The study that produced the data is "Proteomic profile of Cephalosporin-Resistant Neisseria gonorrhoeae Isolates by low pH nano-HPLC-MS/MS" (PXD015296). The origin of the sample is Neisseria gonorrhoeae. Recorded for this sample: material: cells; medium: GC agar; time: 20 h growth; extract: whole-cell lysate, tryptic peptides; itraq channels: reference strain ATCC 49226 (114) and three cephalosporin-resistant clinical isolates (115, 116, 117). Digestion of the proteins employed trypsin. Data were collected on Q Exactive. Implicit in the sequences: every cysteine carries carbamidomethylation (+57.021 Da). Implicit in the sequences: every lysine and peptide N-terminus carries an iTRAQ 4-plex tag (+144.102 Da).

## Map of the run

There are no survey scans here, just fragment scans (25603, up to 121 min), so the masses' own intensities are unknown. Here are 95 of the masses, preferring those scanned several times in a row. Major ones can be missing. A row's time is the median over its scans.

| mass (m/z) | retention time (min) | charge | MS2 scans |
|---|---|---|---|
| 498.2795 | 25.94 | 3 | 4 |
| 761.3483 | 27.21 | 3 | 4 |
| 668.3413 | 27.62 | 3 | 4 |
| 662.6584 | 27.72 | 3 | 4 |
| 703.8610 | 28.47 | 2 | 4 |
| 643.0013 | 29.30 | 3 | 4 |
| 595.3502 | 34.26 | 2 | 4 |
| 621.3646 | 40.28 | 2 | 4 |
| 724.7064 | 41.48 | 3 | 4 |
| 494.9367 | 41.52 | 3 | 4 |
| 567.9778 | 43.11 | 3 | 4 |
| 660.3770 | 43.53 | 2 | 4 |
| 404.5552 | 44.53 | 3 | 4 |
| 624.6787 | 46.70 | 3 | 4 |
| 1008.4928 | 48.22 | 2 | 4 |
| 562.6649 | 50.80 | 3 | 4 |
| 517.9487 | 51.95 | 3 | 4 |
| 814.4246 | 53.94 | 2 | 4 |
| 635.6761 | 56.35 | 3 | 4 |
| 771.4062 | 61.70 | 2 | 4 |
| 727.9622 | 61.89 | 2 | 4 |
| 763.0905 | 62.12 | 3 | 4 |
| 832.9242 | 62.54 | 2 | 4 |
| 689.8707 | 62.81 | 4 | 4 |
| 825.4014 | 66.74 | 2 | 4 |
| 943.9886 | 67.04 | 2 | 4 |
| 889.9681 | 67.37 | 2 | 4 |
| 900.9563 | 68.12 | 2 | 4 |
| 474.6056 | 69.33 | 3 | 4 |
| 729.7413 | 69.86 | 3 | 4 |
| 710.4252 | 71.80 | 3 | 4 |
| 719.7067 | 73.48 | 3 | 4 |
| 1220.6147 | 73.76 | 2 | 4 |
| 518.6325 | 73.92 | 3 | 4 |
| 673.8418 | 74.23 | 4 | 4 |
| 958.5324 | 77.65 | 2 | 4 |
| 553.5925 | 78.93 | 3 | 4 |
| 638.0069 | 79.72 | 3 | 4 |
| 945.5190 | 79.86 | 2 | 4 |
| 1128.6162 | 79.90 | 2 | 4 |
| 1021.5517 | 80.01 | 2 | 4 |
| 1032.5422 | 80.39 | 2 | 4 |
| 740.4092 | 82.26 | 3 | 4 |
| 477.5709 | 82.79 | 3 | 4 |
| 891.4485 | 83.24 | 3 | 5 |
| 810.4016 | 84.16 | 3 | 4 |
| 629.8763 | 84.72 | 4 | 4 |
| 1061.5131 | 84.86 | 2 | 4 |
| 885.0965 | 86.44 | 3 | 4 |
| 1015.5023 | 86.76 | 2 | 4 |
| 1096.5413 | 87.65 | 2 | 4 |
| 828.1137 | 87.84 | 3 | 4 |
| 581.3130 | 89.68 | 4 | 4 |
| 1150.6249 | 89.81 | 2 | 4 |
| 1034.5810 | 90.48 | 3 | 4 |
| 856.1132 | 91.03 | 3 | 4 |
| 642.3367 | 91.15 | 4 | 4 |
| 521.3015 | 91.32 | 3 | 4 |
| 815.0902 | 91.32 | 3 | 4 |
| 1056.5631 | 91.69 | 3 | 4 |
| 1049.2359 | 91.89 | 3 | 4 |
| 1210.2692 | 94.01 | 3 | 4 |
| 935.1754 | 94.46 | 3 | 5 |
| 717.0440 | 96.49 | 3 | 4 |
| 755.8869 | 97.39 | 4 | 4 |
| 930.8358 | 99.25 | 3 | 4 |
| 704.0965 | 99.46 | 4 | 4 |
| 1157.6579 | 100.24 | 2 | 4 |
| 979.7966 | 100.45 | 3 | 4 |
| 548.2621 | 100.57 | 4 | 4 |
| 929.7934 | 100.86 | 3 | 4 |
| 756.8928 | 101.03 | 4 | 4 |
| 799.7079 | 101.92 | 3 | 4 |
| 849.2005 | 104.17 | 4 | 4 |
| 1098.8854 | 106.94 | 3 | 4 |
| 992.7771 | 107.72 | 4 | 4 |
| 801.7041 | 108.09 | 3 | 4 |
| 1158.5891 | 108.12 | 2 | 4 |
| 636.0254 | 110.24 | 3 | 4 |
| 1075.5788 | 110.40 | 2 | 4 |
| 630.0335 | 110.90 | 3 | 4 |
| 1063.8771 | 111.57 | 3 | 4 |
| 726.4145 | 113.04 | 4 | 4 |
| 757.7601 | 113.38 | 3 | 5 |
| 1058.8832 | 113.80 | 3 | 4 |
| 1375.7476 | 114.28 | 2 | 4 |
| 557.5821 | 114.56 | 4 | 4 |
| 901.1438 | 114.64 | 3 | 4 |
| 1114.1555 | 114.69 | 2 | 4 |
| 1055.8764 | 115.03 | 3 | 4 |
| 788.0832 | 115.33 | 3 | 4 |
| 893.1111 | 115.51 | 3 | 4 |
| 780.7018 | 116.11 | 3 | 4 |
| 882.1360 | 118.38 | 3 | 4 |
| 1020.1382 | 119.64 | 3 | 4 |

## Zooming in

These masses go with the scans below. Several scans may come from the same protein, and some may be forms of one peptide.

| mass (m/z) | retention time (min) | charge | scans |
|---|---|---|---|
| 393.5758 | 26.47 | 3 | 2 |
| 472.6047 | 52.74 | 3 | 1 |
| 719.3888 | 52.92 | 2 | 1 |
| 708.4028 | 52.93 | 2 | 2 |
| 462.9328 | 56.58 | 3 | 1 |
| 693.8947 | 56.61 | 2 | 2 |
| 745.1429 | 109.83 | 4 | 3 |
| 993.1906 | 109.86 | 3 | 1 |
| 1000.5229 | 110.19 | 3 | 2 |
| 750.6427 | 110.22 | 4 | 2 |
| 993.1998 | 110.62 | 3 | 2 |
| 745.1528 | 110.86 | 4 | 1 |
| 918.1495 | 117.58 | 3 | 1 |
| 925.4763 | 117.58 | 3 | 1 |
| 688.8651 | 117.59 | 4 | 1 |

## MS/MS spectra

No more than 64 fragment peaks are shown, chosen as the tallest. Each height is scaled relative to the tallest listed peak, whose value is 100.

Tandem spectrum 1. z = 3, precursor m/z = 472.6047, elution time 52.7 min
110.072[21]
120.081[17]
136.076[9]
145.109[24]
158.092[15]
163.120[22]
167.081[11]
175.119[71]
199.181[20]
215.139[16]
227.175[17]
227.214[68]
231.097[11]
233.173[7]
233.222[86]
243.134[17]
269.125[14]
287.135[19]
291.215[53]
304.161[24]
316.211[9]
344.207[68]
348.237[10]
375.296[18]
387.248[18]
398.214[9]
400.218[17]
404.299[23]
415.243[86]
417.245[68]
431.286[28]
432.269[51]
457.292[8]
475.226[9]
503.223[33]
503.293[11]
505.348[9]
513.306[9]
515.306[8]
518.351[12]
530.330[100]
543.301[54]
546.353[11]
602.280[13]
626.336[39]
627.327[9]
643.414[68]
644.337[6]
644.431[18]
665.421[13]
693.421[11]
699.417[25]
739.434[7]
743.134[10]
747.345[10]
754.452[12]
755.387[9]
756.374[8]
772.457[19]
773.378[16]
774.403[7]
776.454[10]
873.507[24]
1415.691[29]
Rank 1: AQAQTELLLER 99%
Identified fragments: 530.330 (y4), 415.243 (b3), 175.119 (y1), 417.245 (y3), 344.207 (b2), 643.414 (y5), 543.301 (b4), 626.336 (b5-H2O), 304.161 (y2), 873.507 (y7), 145.109 (intact tag), 199.181 (internal LL-CO), 772.457 (y6), 287.135 (y2-NH3), 387.248 (a3), 400.218 (y3-NH3), 243.134 (internal EL), 227.175 (internal LL), 215.139 (internal EL-CO), 158.092 (y1-NH3), 754.452 (y6-H2O), 231.097 (internal TE), 398.214 (b3-NH3), 513.306 (y4-NH3), 627.327 (b5-NH3), 316.211 (a2), 755.387 (b6-H2O), 515.306 (a4)

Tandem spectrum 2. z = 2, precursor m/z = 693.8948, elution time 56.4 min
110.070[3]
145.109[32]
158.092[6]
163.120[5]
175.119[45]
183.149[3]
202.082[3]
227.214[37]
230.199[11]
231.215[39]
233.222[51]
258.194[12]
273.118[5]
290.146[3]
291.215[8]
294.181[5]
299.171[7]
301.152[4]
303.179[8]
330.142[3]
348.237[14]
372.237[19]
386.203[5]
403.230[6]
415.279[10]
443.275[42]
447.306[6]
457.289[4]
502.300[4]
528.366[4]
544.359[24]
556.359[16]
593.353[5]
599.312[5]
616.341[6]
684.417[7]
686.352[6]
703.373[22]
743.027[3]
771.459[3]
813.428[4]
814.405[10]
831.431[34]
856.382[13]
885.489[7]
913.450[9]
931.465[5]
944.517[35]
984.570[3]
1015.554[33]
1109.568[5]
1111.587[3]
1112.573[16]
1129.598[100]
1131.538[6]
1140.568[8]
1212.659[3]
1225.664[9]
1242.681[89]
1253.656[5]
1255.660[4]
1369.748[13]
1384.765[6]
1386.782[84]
Rank 1: INALQSNVLDR 99%
Identified fragments: 1129.598 (y10), 1386.782 (precursor), 175.119 (y1), 443.275 (b3), 944.517 (y8), 831.431 (y7), 1015.554 (y9), 145.109 (intact tag), 703.373 (y6), 372.237 (b2), 1112.573 (y10-NH3), 556.359 (b4), 258.194 (b1), 230.199 (a1), 814.405 (y7-NH3), 415.279 (a3), 299.171 (internal NAL), 885.489 (b7), 684.417 (b5), 616.341 (y5), 686.352 (y6-NH3), 158.092 (y1-NH3), 403.230 (y3), 599.312 (y5-NH3), 386.203 (y3-NH3), 273.118 (y2-NH3), 528.366 (a4), 301.152 (internal SNV), 502.300 (y4), 813.428 (y7-H2O), 202.082 (internal SN), 290.146 (y2), 984.570 (b8), 1111.587 (y10-H2O), 330.142 (internal QSN)

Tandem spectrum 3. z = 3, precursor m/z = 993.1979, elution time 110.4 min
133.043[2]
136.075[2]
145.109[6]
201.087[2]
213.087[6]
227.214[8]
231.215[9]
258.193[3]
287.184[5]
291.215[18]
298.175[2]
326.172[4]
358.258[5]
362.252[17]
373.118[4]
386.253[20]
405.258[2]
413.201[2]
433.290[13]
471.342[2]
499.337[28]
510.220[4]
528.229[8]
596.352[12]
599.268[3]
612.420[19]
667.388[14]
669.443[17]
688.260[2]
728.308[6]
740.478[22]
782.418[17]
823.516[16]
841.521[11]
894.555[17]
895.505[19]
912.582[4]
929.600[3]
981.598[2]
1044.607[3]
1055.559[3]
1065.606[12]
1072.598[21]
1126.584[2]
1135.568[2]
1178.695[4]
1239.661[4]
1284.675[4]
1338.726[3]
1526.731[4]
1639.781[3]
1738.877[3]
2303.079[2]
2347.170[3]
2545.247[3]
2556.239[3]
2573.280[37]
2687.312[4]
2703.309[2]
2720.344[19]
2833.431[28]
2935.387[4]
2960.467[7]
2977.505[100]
Rank 1: AAVLLGATACPDLSDAELAVLDAYAAK 99%
Identified fragments: 499.337 (b4), 740.478 (b7), 1072.598 (b10), 386.253 (b3), 895.505 (y7), 612.420 (b5), 291.215 (y1), 362.252 (y2), 894.555 (b9-H2O), 782.418 (y6), 669.443 (b6), 823.516 (b8-H2O), 667.388 (y5), 433.290 (y3), 596.352 (y4), 1065.606 (y9), 841.521 (b8), 528.229 (internal PDLSD), 213.087 (internal PD), 145.109 (intact tag), 287.184 (b2), 358.258 (a3), 326.172 (internal PDL), 1284.675 (b12), 1178.695 (y10), 373.118 (internal CPD), 599.268 (internal PDLSDA), 1044.607 (a10), 471.342 (a4), 136.075 (Y immonium), 133.043 (C(cam) immonium), 413.201 (internal PDLS), 201.087 (internal AE)

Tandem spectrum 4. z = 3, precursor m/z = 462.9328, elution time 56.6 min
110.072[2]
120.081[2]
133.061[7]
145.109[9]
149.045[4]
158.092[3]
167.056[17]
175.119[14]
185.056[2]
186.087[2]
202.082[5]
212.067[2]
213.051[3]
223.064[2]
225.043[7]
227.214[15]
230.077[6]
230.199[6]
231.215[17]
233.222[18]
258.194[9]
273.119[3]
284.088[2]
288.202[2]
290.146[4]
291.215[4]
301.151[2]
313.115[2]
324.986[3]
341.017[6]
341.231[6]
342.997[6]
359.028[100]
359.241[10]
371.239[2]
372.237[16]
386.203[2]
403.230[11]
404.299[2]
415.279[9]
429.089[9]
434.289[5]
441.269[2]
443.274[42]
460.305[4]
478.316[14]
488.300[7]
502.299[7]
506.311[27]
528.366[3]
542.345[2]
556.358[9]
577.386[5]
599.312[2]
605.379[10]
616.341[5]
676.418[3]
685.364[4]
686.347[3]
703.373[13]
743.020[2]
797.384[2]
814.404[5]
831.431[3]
Same neutral mass as scan 2, in a different charge state and at about the same time. Shared peaks include that scan's b4, y1, y2, y3, y4, y5, y6 and y7.
Rank 1: INALQSNVLDR 99%
Identified fragments: 443.274 (b3), 372.237 (b2), 175.119 (y1), 703.373 (y6), 403.230 (y3), 415.279 (a3), 556.358 (b4), 258.194 (b1), 145.109 (intact tag), 502.299 (y4), 230.199 (a1), 616.341 (y5), 814.404 (y7-NH3), 685.364 (y6-H2O), 290.146 (y2), 273.119 (y2-NH3), 686.347 (y6-NH3), 831.431 (y7), 158.092 (y1-NH3), 528.366 (a4), 599.312 (y5-NH3), 386.203 (y3-NH3), 301.151 (internal SNV)

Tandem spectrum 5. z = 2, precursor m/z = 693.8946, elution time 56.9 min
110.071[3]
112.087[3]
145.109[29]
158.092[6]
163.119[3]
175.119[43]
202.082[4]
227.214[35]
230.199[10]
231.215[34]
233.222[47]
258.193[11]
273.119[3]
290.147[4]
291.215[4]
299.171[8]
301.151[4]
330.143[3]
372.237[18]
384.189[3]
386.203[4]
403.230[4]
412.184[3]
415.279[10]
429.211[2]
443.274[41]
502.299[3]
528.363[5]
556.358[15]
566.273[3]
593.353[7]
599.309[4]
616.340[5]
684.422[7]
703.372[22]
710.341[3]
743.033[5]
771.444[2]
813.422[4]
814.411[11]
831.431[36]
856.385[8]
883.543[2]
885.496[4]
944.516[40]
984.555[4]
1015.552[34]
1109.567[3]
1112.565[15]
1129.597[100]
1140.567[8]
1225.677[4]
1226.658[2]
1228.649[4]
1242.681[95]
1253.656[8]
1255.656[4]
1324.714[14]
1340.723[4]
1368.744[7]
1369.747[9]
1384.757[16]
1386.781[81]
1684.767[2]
The same precursor as scan 2. Recurring here: scan 2's y3, y4, y5, y6, y7, y8, y9 and y10.
Rank 1: INALQSNVLDR 99%
Identified fragments: 1129.597 (y10), 1386.781 (precursor), 175.119 (y1), 443.274 (b3), 944.516 (y8), 831.431 (y7), 1015.552 (y9), 145.109 (intact tag), 703.372 (y6), 372.237 (b2), 556.358 (b4), 1112.565 (y10-NH3), 258.193 (b1), 814.411 (y7-NH3), 230.199 (a1), 415.279 (a3), 299.171 (internal NAL), 684.422 (b5), 158.092 (y1-NH3), 616.340 (y5), 528.363 (a4), 403.230 (y3), 885.496 (b7), 290.147 (y2), 386.203 (y3-NH3), 599.309 (y5-NH3), 813.422 (y7-H2O), 984.555 (b8), 301.151 (internal SNV), 202.082 (internal SN), 273.119 (y2-NH3), 502.299 (y4), 330.143 (internal QSN), 112.087 (R-NH3 immonium), 771.444 (b6), 429.211 (internal QSNV)

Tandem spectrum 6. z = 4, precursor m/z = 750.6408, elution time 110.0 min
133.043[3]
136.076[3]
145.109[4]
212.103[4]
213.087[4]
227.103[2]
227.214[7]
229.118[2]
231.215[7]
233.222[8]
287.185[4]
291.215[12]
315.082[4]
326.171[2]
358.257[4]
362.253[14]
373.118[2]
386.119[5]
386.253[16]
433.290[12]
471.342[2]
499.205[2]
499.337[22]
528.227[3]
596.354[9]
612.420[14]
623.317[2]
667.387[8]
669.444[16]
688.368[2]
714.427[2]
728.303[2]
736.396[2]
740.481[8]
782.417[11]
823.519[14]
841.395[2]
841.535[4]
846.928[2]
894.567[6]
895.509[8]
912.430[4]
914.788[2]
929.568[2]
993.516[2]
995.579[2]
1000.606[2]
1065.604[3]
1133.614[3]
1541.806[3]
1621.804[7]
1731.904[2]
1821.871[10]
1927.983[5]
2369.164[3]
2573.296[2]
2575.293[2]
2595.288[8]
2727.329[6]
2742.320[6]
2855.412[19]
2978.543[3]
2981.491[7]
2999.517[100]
Against scan 3, the neutral mass is about 21.96 Da heavier. Recurring here: scan 3's y1, y2, y3, y4, y5, y6, y7 and y9.
Rank 1: AAVLLGATACPDLSDAELAVLDAYAAK and a sodium ion in place of a proton (+21.982 Da), position not fixed by the fragments 90%
Identified fragments: 499.337 (b4), 386.253 (b3), 669.444 (b6), 362.253 (y2), 612.420 (b5), 823.519 (b8-H2O), 291.215 (y1), 433.290 (y3), 782.417 (y6), 1821.871 (b17), 596.354 (y4), 895.509 (y7), 740.481 (b7), 667.387 (y5), 1621.804 (b15), 1927.983 (y17), 145.109 (intact tag), 287.185 (b2), 841.535 (b8), 358.257 (a3), 1065.604 (y9), 136.076 (Y immonium), 133.043 (C(cam) immonium), 229.118 (internal LD), 471.342 (a4)

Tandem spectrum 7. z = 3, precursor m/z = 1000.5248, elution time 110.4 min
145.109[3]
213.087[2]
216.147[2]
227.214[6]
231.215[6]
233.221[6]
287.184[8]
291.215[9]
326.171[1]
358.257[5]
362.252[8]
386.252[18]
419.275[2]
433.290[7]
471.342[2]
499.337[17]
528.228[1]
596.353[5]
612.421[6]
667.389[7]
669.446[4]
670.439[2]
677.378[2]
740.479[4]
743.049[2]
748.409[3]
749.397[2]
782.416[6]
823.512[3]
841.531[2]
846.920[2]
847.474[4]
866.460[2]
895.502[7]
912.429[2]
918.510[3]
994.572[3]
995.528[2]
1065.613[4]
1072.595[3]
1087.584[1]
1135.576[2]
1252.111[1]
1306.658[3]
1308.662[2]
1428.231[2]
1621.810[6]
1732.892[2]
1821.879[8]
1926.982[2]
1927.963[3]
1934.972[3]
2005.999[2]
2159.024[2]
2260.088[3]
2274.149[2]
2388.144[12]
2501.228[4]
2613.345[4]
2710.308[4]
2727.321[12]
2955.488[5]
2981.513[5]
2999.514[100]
Rank 1: no peptide assigned

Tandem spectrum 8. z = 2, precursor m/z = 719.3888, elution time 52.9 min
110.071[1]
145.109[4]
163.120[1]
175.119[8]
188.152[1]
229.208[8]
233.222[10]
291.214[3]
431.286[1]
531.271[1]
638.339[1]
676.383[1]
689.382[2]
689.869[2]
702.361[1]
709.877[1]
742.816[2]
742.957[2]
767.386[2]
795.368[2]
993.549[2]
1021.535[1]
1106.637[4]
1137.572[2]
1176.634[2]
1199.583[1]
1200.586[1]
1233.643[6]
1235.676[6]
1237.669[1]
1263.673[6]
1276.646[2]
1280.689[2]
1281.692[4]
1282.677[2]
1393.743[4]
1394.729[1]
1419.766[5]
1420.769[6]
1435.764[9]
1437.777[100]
Rank 1: no reliable match

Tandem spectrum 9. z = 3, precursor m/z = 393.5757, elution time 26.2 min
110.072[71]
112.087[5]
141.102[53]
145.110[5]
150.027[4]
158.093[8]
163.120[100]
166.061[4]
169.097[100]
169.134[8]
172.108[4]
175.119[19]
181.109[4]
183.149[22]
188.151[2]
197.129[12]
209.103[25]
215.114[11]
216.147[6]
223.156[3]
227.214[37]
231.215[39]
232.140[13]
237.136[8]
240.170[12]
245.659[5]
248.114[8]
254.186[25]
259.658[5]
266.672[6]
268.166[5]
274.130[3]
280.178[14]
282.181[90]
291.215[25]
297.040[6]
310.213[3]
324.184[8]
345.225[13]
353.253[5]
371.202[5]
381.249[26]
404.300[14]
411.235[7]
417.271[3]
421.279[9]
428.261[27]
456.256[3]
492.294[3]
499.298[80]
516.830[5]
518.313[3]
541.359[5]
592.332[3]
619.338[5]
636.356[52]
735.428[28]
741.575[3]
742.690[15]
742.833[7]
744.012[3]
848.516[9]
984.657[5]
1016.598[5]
Rank 1: MEKRIGR picked at isotope +1 30%
Identified fragments: 175.119 (y1), 345.225 (y3), 232.140 (y2), 215.114 (y2-NH3), 158.093 (y1-NH3), 145.110 (intact tag), 112.087 (R-NH3 immonium)

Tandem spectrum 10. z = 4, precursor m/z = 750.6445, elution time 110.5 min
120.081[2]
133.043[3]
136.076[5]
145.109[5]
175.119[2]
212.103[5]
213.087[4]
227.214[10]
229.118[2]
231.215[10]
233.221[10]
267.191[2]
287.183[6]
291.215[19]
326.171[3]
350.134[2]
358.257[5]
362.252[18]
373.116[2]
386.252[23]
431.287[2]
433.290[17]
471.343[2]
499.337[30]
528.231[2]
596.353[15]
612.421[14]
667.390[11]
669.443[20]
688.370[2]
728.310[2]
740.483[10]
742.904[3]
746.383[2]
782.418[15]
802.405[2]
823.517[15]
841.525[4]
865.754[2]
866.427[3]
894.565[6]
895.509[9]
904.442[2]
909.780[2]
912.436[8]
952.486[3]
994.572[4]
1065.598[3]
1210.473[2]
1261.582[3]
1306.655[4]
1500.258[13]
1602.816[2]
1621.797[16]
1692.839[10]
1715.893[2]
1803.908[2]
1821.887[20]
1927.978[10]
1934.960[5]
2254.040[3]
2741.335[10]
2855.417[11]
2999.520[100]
The same precursor as scan 6. A modification may sit on another residue here, which would move the fragments between the two sites. Recurring here: that scan's y2, y3, y4, y5, y6, y7, y9 and y17.
Rank 1: AAVLLGATACPDLSDAELAVLDAYAAK + a sodium ion in place of a proton (+21.982 Da) (site open) 90%
Identified fragments: 499.337 (b4), 386.252 (b3), 669.443 (b6), 1821.887 (b17), 291.215 (y1), 362.252 (y2), 433.290 (y3), 1621.797 (b15), 782.418 (y6), 596.353 (y4), 823.517 (b8-H2O), 612.421 (b5), 667.390 (y5), 1692.839 (b16), 1927.978 (y17), 740.483 (b7), 895.509 (y7), 287.183 (b2), 145.109 (intact tag), 358.257 (a3), 136.076 (Y immonium), 1934.960 (b18), 994.572 (y8), 213.087 (internal PD), 841.525 (b8), 326.171 (internal PDL), 1065.598 (y9), 133.043 (C(cam) immonium), 373.116 (internal CPD), 471.343 (a4), 1602.816 (y14), 229.118 (internal DL), 1715.893 (y15), 350.134 (internal DAY)

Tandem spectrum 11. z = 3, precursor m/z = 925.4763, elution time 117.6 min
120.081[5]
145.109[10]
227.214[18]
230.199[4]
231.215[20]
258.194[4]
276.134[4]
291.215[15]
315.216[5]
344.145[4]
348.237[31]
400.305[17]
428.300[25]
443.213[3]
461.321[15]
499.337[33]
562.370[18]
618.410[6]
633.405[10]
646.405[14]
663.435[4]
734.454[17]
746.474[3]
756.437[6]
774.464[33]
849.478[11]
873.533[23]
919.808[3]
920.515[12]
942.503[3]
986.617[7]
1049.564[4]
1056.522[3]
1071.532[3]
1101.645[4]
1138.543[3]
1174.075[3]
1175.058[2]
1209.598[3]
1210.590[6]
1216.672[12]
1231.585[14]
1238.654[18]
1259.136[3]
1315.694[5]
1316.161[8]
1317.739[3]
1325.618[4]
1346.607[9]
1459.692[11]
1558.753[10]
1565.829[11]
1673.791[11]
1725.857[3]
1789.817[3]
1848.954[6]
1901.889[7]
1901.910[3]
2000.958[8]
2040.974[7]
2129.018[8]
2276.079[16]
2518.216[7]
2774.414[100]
Rank 1: LGLAFQVIDDVLDCEADTATLGK + a sodium ion in place of a proton (+21.982 Da) (site open) 90%
Identified fragments: 2774.414 (precursor), 774.464 (b6), 499.337 (b4), 348.237 (y2), 428.300 (b3), 873.533 (b7), 562.370 (y4), 734.454 (y6), 400.305 (a3), 2276.079 (y19), 291.215 (y1), 461.321 (y3), 646.405 (b5), 1216.672 (b10), 920.515 (y8), 849.478 (y7), 1565.829 (b13), 1673.791 (y14), 1459.692 (y12), 145.109 (intact tag), 1558.753 (y13), 633.405 (y5), 1346.607 (y11), 2000.958 (y17), 2129.018 (y18), 2040.974 (b17), 1901.889 (y16), 986.617 (b8), 618.410 (a5), 315.216 (b2), 120.081 (F immonium), 276.134 (internal FQ), 258.194 (b1), 1101.645 (b9), 344.145 (internal IDD), 1049.564 (y9), 230.199 (a1), 746.474 (a6), 1174.075 (y20 2+), 1209.598 (y10), 1138.543 (y19 2+), 443.213 (internal VIDD), 919.808 (precursor-NH3 3+), 1725.857 (b14)

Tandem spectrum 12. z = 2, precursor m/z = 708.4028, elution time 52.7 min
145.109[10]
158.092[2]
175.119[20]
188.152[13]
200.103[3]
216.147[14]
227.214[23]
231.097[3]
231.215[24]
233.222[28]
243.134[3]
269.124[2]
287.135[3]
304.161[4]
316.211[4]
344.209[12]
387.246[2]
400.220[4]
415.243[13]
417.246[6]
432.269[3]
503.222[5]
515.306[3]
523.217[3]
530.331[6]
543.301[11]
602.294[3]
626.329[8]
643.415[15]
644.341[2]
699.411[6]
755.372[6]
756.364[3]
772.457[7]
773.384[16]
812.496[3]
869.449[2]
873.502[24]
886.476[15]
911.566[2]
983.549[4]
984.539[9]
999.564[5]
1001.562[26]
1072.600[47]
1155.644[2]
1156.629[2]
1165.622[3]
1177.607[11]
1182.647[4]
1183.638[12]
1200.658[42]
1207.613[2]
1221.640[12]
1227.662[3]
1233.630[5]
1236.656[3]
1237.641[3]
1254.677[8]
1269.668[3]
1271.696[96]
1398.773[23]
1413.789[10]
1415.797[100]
Same neutral mass as scan 1, in a different charge state and at about the same time. Recurring here: that scan's b4, y1, y2, y3, y4, y5, y6 and y7.
Rank 1: AQAQTELLLER 99%
Identified fragments: 1415.797 (precursor), 1072.600 (y9), 1200.658 (y10), 1001.562 (y8), 873.502 (y7), 175.119 (y1), 773.384 (b6), 886.476 (b7), 643.415 (y5), 216.147 (b1), 415.243 (b3), 188.152 (a1), 1183.638 (y10-NH3), 344.209 (b2), 543.301 (b4), 145.109 (intact tag), 984.539 (y8-NH3), 772.457 (y6), 530.331 (y4), 417.246 (y3), 999.564 (b8), 400.220 (y3-NH3), 316.211 (a2), 304.161 (y2), 1182.647 (y10-H2O), 983.549 (y8-H2O), 756.364 (b6-NH3), 243.134 (internal EL), 200.103 (internal QA), 287.135 (y2-NH3), 515.306 (a4), 231.097 (internal TE), 158.092 (y1-NH3), 387.246 (a3), 869.449 (b7-NH3)
Probably mixed in: DNEVLPVQSIR/2 at m/z 707.39, with 503.222 (b3), 602.294 (b4), 699.411 (y6), 812.496 (y7), 911.566 (y8)

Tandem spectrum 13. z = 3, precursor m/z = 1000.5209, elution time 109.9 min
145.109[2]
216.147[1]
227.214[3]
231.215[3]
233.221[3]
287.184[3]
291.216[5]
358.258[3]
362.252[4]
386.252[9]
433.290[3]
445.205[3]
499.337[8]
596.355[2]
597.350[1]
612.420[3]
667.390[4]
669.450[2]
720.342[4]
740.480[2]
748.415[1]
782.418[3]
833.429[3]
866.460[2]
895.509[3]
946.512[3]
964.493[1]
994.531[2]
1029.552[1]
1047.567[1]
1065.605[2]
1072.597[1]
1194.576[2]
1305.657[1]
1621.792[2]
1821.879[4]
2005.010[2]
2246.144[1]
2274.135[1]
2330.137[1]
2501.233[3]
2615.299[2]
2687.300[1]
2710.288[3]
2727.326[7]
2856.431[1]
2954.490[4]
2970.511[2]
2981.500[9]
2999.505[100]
Same neutral mass as scan 6, in a different charge state and at about the same time. A modification may sit on another residue here, which would move the fragments between the two sites. The peaks in common include scan 6's y1, y2, y3, y4, y5, y6, y7 and y9.
Rank 1: AAVLLGATACPDLSDAELAVLDAYAAK + a sodium ion in place of a proton (+21.982 Da) (site open) 90%
Identified fragments: 386.252 (b3), 499.337 (b4), 291.216 (y1), 362.252 (y2), 1821.879 (b17), 667.390 (y5), 287.184 (b2), 895.509 (y7), 612.420 (b5), 433.290 (y3), 2501.233 (y23), 782.418 (y6), 358.258 (a3), 596.355 (y4), 1621.792 (b15), 1194.576 (y22 2+), 740.480 (b7), 1065.605 (y9), 994.531 (precursor-H2O 3+), 145.109 (intact tag), 1072.597 (b10), 964.493 (y17 2+), 216.147 (b1)

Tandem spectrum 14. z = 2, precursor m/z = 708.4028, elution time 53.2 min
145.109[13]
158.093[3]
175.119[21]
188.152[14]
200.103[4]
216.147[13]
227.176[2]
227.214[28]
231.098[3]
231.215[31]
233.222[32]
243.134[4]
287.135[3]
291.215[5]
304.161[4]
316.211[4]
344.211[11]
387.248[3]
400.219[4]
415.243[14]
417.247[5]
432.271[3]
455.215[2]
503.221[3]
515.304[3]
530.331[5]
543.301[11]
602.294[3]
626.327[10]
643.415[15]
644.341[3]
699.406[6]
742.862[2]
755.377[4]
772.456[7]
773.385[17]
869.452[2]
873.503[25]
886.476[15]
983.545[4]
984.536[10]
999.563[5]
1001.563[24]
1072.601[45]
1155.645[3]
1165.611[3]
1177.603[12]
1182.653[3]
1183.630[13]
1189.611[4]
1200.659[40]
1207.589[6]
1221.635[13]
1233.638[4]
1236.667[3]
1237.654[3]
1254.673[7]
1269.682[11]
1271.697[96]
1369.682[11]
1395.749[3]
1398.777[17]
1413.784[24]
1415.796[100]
The same precursor as scan 12. The peaks in common include scan 12's y3, y4, y5, y6, y7, y8, y9 and y10.
Rank 1: AQAQTELLLER 99%
Identified fragments: 1415.796 (precursor), 1072.601 (y9), 1200.659 (y10), 873.503 (y7), 1001.563 (y8), 175.119 (y1), 773.385 (b6), 643.415 (y5), 886.476 (b7), 188.152 (a1), 415.243 (b3), 216.147 (b1), 1183.630 (y10-NH3), 145.109 (intact tag), 543.301 (b4), 984.536 (y8-NH3), 772.456 (y6), 999.563 (b8), 530.331 (y4), 417.247 (y3), 983.545 (y8-H2O), 304.161 (y2), 316.211 (a2), 755.377 (b6-H2O), 400.219 (y3-NH3), 243.134 (internal EL), 200.103 (internal QA), 1182.653 (y10-H2O), 287.135 (y2-NH3), 515.304 (a4), 231.098 (internal TE), 158.093 (y1-NH3), 387.248 (a3), 869.452 (b7-NH3), 227.176 (internal LL)

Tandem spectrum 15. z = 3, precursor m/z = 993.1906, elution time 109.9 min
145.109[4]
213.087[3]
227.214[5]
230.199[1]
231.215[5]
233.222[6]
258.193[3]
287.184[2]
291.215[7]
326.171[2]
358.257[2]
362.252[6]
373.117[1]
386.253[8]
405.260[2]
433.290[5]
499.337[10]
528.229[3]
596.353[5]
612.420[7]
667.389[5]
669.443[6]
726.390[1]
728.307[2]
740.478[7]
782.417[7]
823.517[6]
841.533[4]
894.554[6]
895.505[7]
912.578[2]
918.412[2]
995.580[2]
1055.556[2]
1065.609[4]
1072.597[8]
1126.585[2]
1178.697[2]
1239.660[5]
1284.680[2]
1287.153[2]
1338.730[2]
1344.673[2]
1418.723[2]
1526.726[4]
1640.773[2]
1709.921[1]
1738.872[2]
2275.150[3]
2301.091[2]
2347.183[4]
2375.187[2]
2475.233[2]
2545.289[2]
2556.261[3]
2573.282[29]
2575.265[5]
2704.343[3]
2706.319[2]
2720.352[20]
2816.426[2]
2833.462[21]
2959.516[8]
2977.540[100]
The same precursor as scan 3. The peaks in common include scan 3's y2, y3, y4, y5, y6, y7, y9 and y10.
Rank 1: AAVLLGATACPDLSDAELAVLDAYAAK 90%
Identified fragments: 499.337 (b4), 386.253 (b3), 1072.597 (b10), 895.505 (y7), 291.215 (y1), 740.478 (b7), 612.420 (b5), 782.417 (y6), 894.554 (b9-H2O), 362.252 (y2), 669.443 (b6), 823.517 (b8-H2O), 667.389 (y5), 433.290 (y3), 596.353 (y4), 1065.609 (y9), 841.533 (b8), 145.109 (intact tag), 528.229 (internal PDLSD), 2545.289 (b24), 1178.697 (y10), 1284.680 (b12), 287.184 (b2), 358.257 (a3), 326.171 (internal PDL), 373.117 (internal CPD)

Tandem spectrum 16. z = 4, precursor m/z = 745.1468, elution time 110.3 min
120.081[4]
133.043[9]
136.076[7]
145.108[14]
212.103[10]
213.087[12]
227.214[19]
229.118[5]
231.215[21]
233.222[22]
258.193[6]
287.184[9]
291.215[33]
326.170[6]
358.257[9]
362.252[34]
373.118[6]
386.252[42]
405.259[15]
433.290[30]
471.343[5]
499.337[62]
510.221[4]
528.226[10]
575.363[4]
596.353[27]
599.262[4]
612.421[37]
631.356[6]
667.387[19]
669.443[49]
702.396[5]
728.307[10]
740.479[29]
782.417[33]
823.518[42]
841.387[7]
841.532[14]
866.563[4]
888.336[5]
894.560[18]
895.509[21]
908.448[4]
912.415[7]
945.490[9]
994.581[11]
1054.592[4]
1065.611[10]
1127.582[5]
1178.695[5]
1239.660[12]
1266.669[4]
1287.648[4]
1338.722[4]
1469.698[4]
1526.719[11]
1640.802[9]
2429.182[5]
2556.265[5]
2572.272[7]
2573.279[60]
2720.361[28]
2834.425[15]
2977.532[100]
The same neutral mass as scan 15, in a different charge state and at about the same time. The peaks in common include that scan's y2, y3, y4, y5, y6, y7, y9 and y10.
Rank 1: AAVLLGATACPDLSDAELAVLDAYAAK 99%
Identified fragments: 499.337 (b4), 669.443 (b6), 823.518 (b8-H2O), 386.252 (b3), 612.421 (b5), 362.252 (y2), 291.215 (y1), 782.417 (y6), 433.290 (y3), 740.479 (b7), 596.353 (y4), 895.509 (y7), 667.387 (y5), 894.560 (b9-H2O), 841.532 (b8), 145.108 (intact tag), 213.087 (internal PD), 1065.611 (y9), 287.184 (b2), 133.043 (C(cam) immonium), 358.257 (a3), 136.076 (Y immonium), 326.170 (internal PDL), 373.118 (internal CPD), 229.118 (internal DL), 1178.695 (y10), 471.343 (a4), 1054.592 (b10-H2O), 1266.669 (b12-H2O)

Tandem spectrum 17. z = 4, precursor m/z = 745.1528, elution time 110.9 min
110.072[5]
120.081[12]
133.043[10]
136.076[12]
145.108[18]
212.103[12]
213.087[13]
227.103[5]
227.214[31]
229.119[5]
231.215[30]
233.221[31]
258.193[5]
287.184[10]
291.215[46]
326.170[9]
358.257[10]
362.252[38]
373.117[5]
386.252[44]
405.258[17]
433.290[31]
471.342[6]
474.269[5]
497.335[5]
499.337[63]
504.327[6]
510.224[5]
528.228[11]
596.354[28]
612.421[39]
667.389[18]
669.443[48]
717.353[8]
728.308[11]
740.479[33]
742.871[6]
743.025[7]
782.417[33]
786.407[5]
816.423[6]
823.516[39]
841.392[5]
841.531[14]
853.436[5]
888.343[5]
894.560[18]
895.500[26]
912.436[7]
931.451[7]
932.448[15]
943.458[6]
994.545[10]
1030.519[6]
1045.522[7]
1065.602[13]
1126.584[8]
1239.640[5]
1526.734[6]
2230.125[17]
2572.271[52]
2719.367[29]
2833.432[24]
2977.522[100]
The same neutral mass as scan 3, at another charge and at about the same time. The peaks in common include scan 3's y1, y2, y3, y4, y5, y6, y7 and y9.
Rank 1: AAVLLGATACPDLSDAELAVLDAYAAK 99%
Identified fragments: 499.337 (b4), 669.443 (b6), 291.215 (y1), 386.252 (b3), 612.421 (b5), 823.516 (b8-H2O), 362.252 (y2), 740.479 (b7), 782.417 (y6), 433.290 (y3), 596.354 (y4), 895.500 (y7), 667.389 (y5), 145.108 (intact tag), 894.560 (b9-H2O), 841.531 (b8), 1065.602 (y9), 213.087 (internal PD), 136.076 (Y immonium), 528.228 (internal PDLSD), 133.043 (C(cam) immonium), 287.184 (b2), 358.257 (a3), 326.170 (internal PDL), 471.342 (a4), 229.119 (internal DL), 373.117 (internal CPD)

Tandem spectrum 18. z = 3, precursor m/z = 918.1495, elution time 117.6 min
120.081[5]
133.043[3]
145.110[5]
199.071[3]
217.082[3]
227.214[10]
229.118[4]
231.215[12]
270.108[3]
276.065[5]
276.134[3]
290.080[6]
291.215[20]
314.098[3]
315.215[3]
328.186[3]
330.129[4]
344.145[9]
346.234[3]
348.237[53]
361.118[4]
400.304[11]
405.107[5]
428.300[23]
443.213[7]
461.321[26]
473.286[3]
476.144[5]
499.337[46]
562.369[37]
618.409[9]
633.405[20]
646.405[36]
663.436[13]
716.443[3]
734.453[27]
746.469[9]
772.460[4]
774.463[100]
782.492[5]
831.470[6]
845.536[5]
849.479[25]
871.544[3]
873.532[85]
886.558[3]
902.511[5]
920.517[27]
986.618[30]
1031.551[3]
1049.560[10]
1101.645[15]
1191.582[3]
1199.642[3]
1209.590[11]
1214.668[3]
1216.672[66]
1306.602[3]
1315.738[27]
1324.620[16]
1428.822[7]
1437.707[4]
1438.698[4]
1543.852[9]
Relative to scan 11, this peptide measures about 21.98 Da lighter. Recurring here: that scan's y3, y4, y5, y6, y7, y8, y9 and y10. Shifted by that mass: that scan's b13 to 1543.852, y11 to 1324.620, y12 to 1437.707.
Rank 1: LGLAFQVIDDVLDCEADTATLGK 99%
Identified fragments: 774.463 (b6), 873.532 (b7), 1216.672 (b10), 348.237 (y2), 499.337 (b4), 562.369 (y4), 646.405 (b5), 986.618 (b8), 920.517 (y8), 1315.738 (b11), 734.453 (y6), 461.321 (y3), 849.479 (y7), 428.300 (b3), 291.215 (y1), 633.405 (y5), 1324.620 (y11), 1101.645 (b9), 1209.590 (y10), 400.304 (a3), 1049.560 (y9), 746.469 (a6), 618.409 (a5), 344.145 (internal IDD), 1543.852 (b13), 1428.822 (b12), 443.213 (internal VIDD), 290.080 (internal CE), 831.470 (y7-H2O), 902.511 (y8-H2O), 845.536 (a7), 476.144 (internal DCEA), 120.081 (F immonium), 145.110 (intact tag), 276.065 (internal DC), 405.107 (internal DCE), 1437.707 (y12), 229.118 (internal ID), 361.118 (internal CEA), 330.129 (internal DDV), 716.443 (y6-H2O), 328.186 (internal VID), 1031.551 (y9-H2O), 315.215 (b2), 276.134 (internal FQ), 199.071 (internal DT-H2O), 1199.642 (b10-NH3), 1306.602 (y11-H2O), 217.082 (internal DT), 1191.582 (y10-H2O), 133.043 (C(cam) immonium)

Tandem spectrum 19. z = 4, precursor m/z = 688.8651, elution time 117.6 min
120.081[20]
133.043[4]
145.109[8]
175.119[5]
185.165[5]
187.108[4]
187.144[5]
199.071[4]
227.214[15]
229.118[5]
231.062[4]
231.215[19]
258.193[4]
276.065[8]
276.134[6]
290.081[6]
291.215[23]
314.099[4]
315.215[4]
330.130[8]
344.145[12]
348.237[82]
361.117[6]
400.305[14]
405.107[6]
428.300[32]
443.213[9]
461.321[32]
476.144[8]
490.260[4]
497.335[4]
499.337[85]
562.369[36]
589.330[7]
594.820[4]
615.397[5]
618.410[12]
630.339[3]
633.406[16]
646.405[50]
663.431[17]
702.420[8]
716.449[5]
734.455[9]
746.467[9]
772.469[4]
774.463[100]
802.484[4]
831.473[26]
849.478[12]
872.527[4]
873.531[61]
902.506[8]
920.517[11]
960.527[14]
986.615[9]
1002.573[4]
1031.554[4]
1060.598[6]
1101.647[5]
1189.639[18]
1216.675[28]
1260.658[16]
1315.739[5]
Same neutral mass as scan 18, at another charge and at about the same time. The peaks in common include that scan's y1, y2, y3, y4, y5, y6, y7 and y8.
Rank 1: LGLAFQVIDDVLDCEADTATLGK 99%
Identified fragments: 774.463 (b6), 499.337 (b4), 348.237 (y2), 873.531 (b7), 646.405 (b5), 562.369 (y4), 428.300 (b3), 461.321 (y3), 1216.675 (b10), 831.473 (y7-H2O), 291.215 (y1), 120.081 (F immonium), 633.406 (y5), 400.305 (a3), 849.478 (y7), 618.410 (a5), 344.145 (internal IDD), 920.517 (y8), 746.467 (a6), 734.455 (y6), 986.615 (b8), 443.213 (internal VIDD), 902.506 (y8-H2O), 330.130 (internal DDV), 145.109 (intact tag), 476.144 (internal DCEA), 276.065 (internal DC), 290.081 (internal CE), 405.107 (internal DCE), 276.134 (internal FQ), 361.117 (internal CEA), 716.449 (y6-H2O), 1101.647 (b9), 229.118 (internal ID), 1315.739 (b11), 615.397 (y5-H2O), 1031.554 (y9-H2O), 231.062 (internal DD), 258.193 (b1), 315.215 (b2), 133.043 (C(cam) immonium)
Probably mixed in: LKEGDEVEAVIVTVDR/3 at m/z 687.39, with 175.119 (y1), 490.260 (y4), 589.330 (y5), 702.420 (y6), 960.527 (b6)

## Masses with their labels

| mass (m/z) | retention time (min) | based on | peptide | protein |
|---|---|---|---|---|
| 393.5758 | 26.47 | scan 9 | MEKRIGR picked at isotope +1 (only a guess) | - |
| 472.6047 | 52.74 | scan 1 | AQAQTELLLER | ispA |
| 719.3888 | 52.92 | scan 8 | unknown | - |
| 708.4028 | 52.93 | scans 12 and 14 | AQAQTELLLER | ispA |
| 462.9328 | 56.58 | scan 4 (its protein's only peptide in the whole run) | INALQSNVLDR | tfpC (rests on one peptide) |
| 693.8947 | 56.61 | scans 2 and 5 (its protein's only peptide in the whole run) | INALQSNVLDR | tfpC (rests on one peptide) |
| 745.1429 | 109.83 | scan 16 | AAVLLGATACPDLSDAELAVLDAYAAK | ispA |
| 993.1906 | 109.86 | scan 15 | AAVLLGATACPDLSDAELAVLDAYAAK | ispA |
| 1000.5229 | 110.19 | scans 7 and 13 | AAVLLGATACPDLSDAELAVLDAYAAK plus a sodium ion in place of a proton (+21.982 Da), site not determined | ispA |
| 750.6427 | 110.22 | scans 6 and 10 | AAVLLGATACPDLSDAELAVLDAYAAK and a sodium ion in place of a proton (+21.982 Da), position not fixed by the fragments | ispA |
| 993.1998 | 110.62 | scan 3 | AAVLLGATACPDLSDAELAVLDAYAAK | ispA |
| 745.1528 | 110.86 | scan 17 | AAVLLGATACPDLSDAELAVLDAYAAK | ispA |
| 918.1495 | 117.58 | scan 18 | LGLAFQVIDDVLDCEADTATLGK | ispA |
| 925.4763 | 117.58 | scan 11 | LGLAFQVIDDVLDCEADTATLGK plus a sodium ion in place of a proton (+21.982 Da), site not determined | ispA |
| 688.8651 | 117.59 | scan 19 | LGLAFQVIDDVLDCEADTATLGK | ispA |

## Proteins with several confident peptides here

- Scans 1, 3, 6, 10, 11, 12, 13, 14, 15, 16, 17, 18 and 19: 3 peptides of IspA protein (ispA, A0A1D3FGE2). These scans cover residues 14-24 and 190-239 of its 298 residues.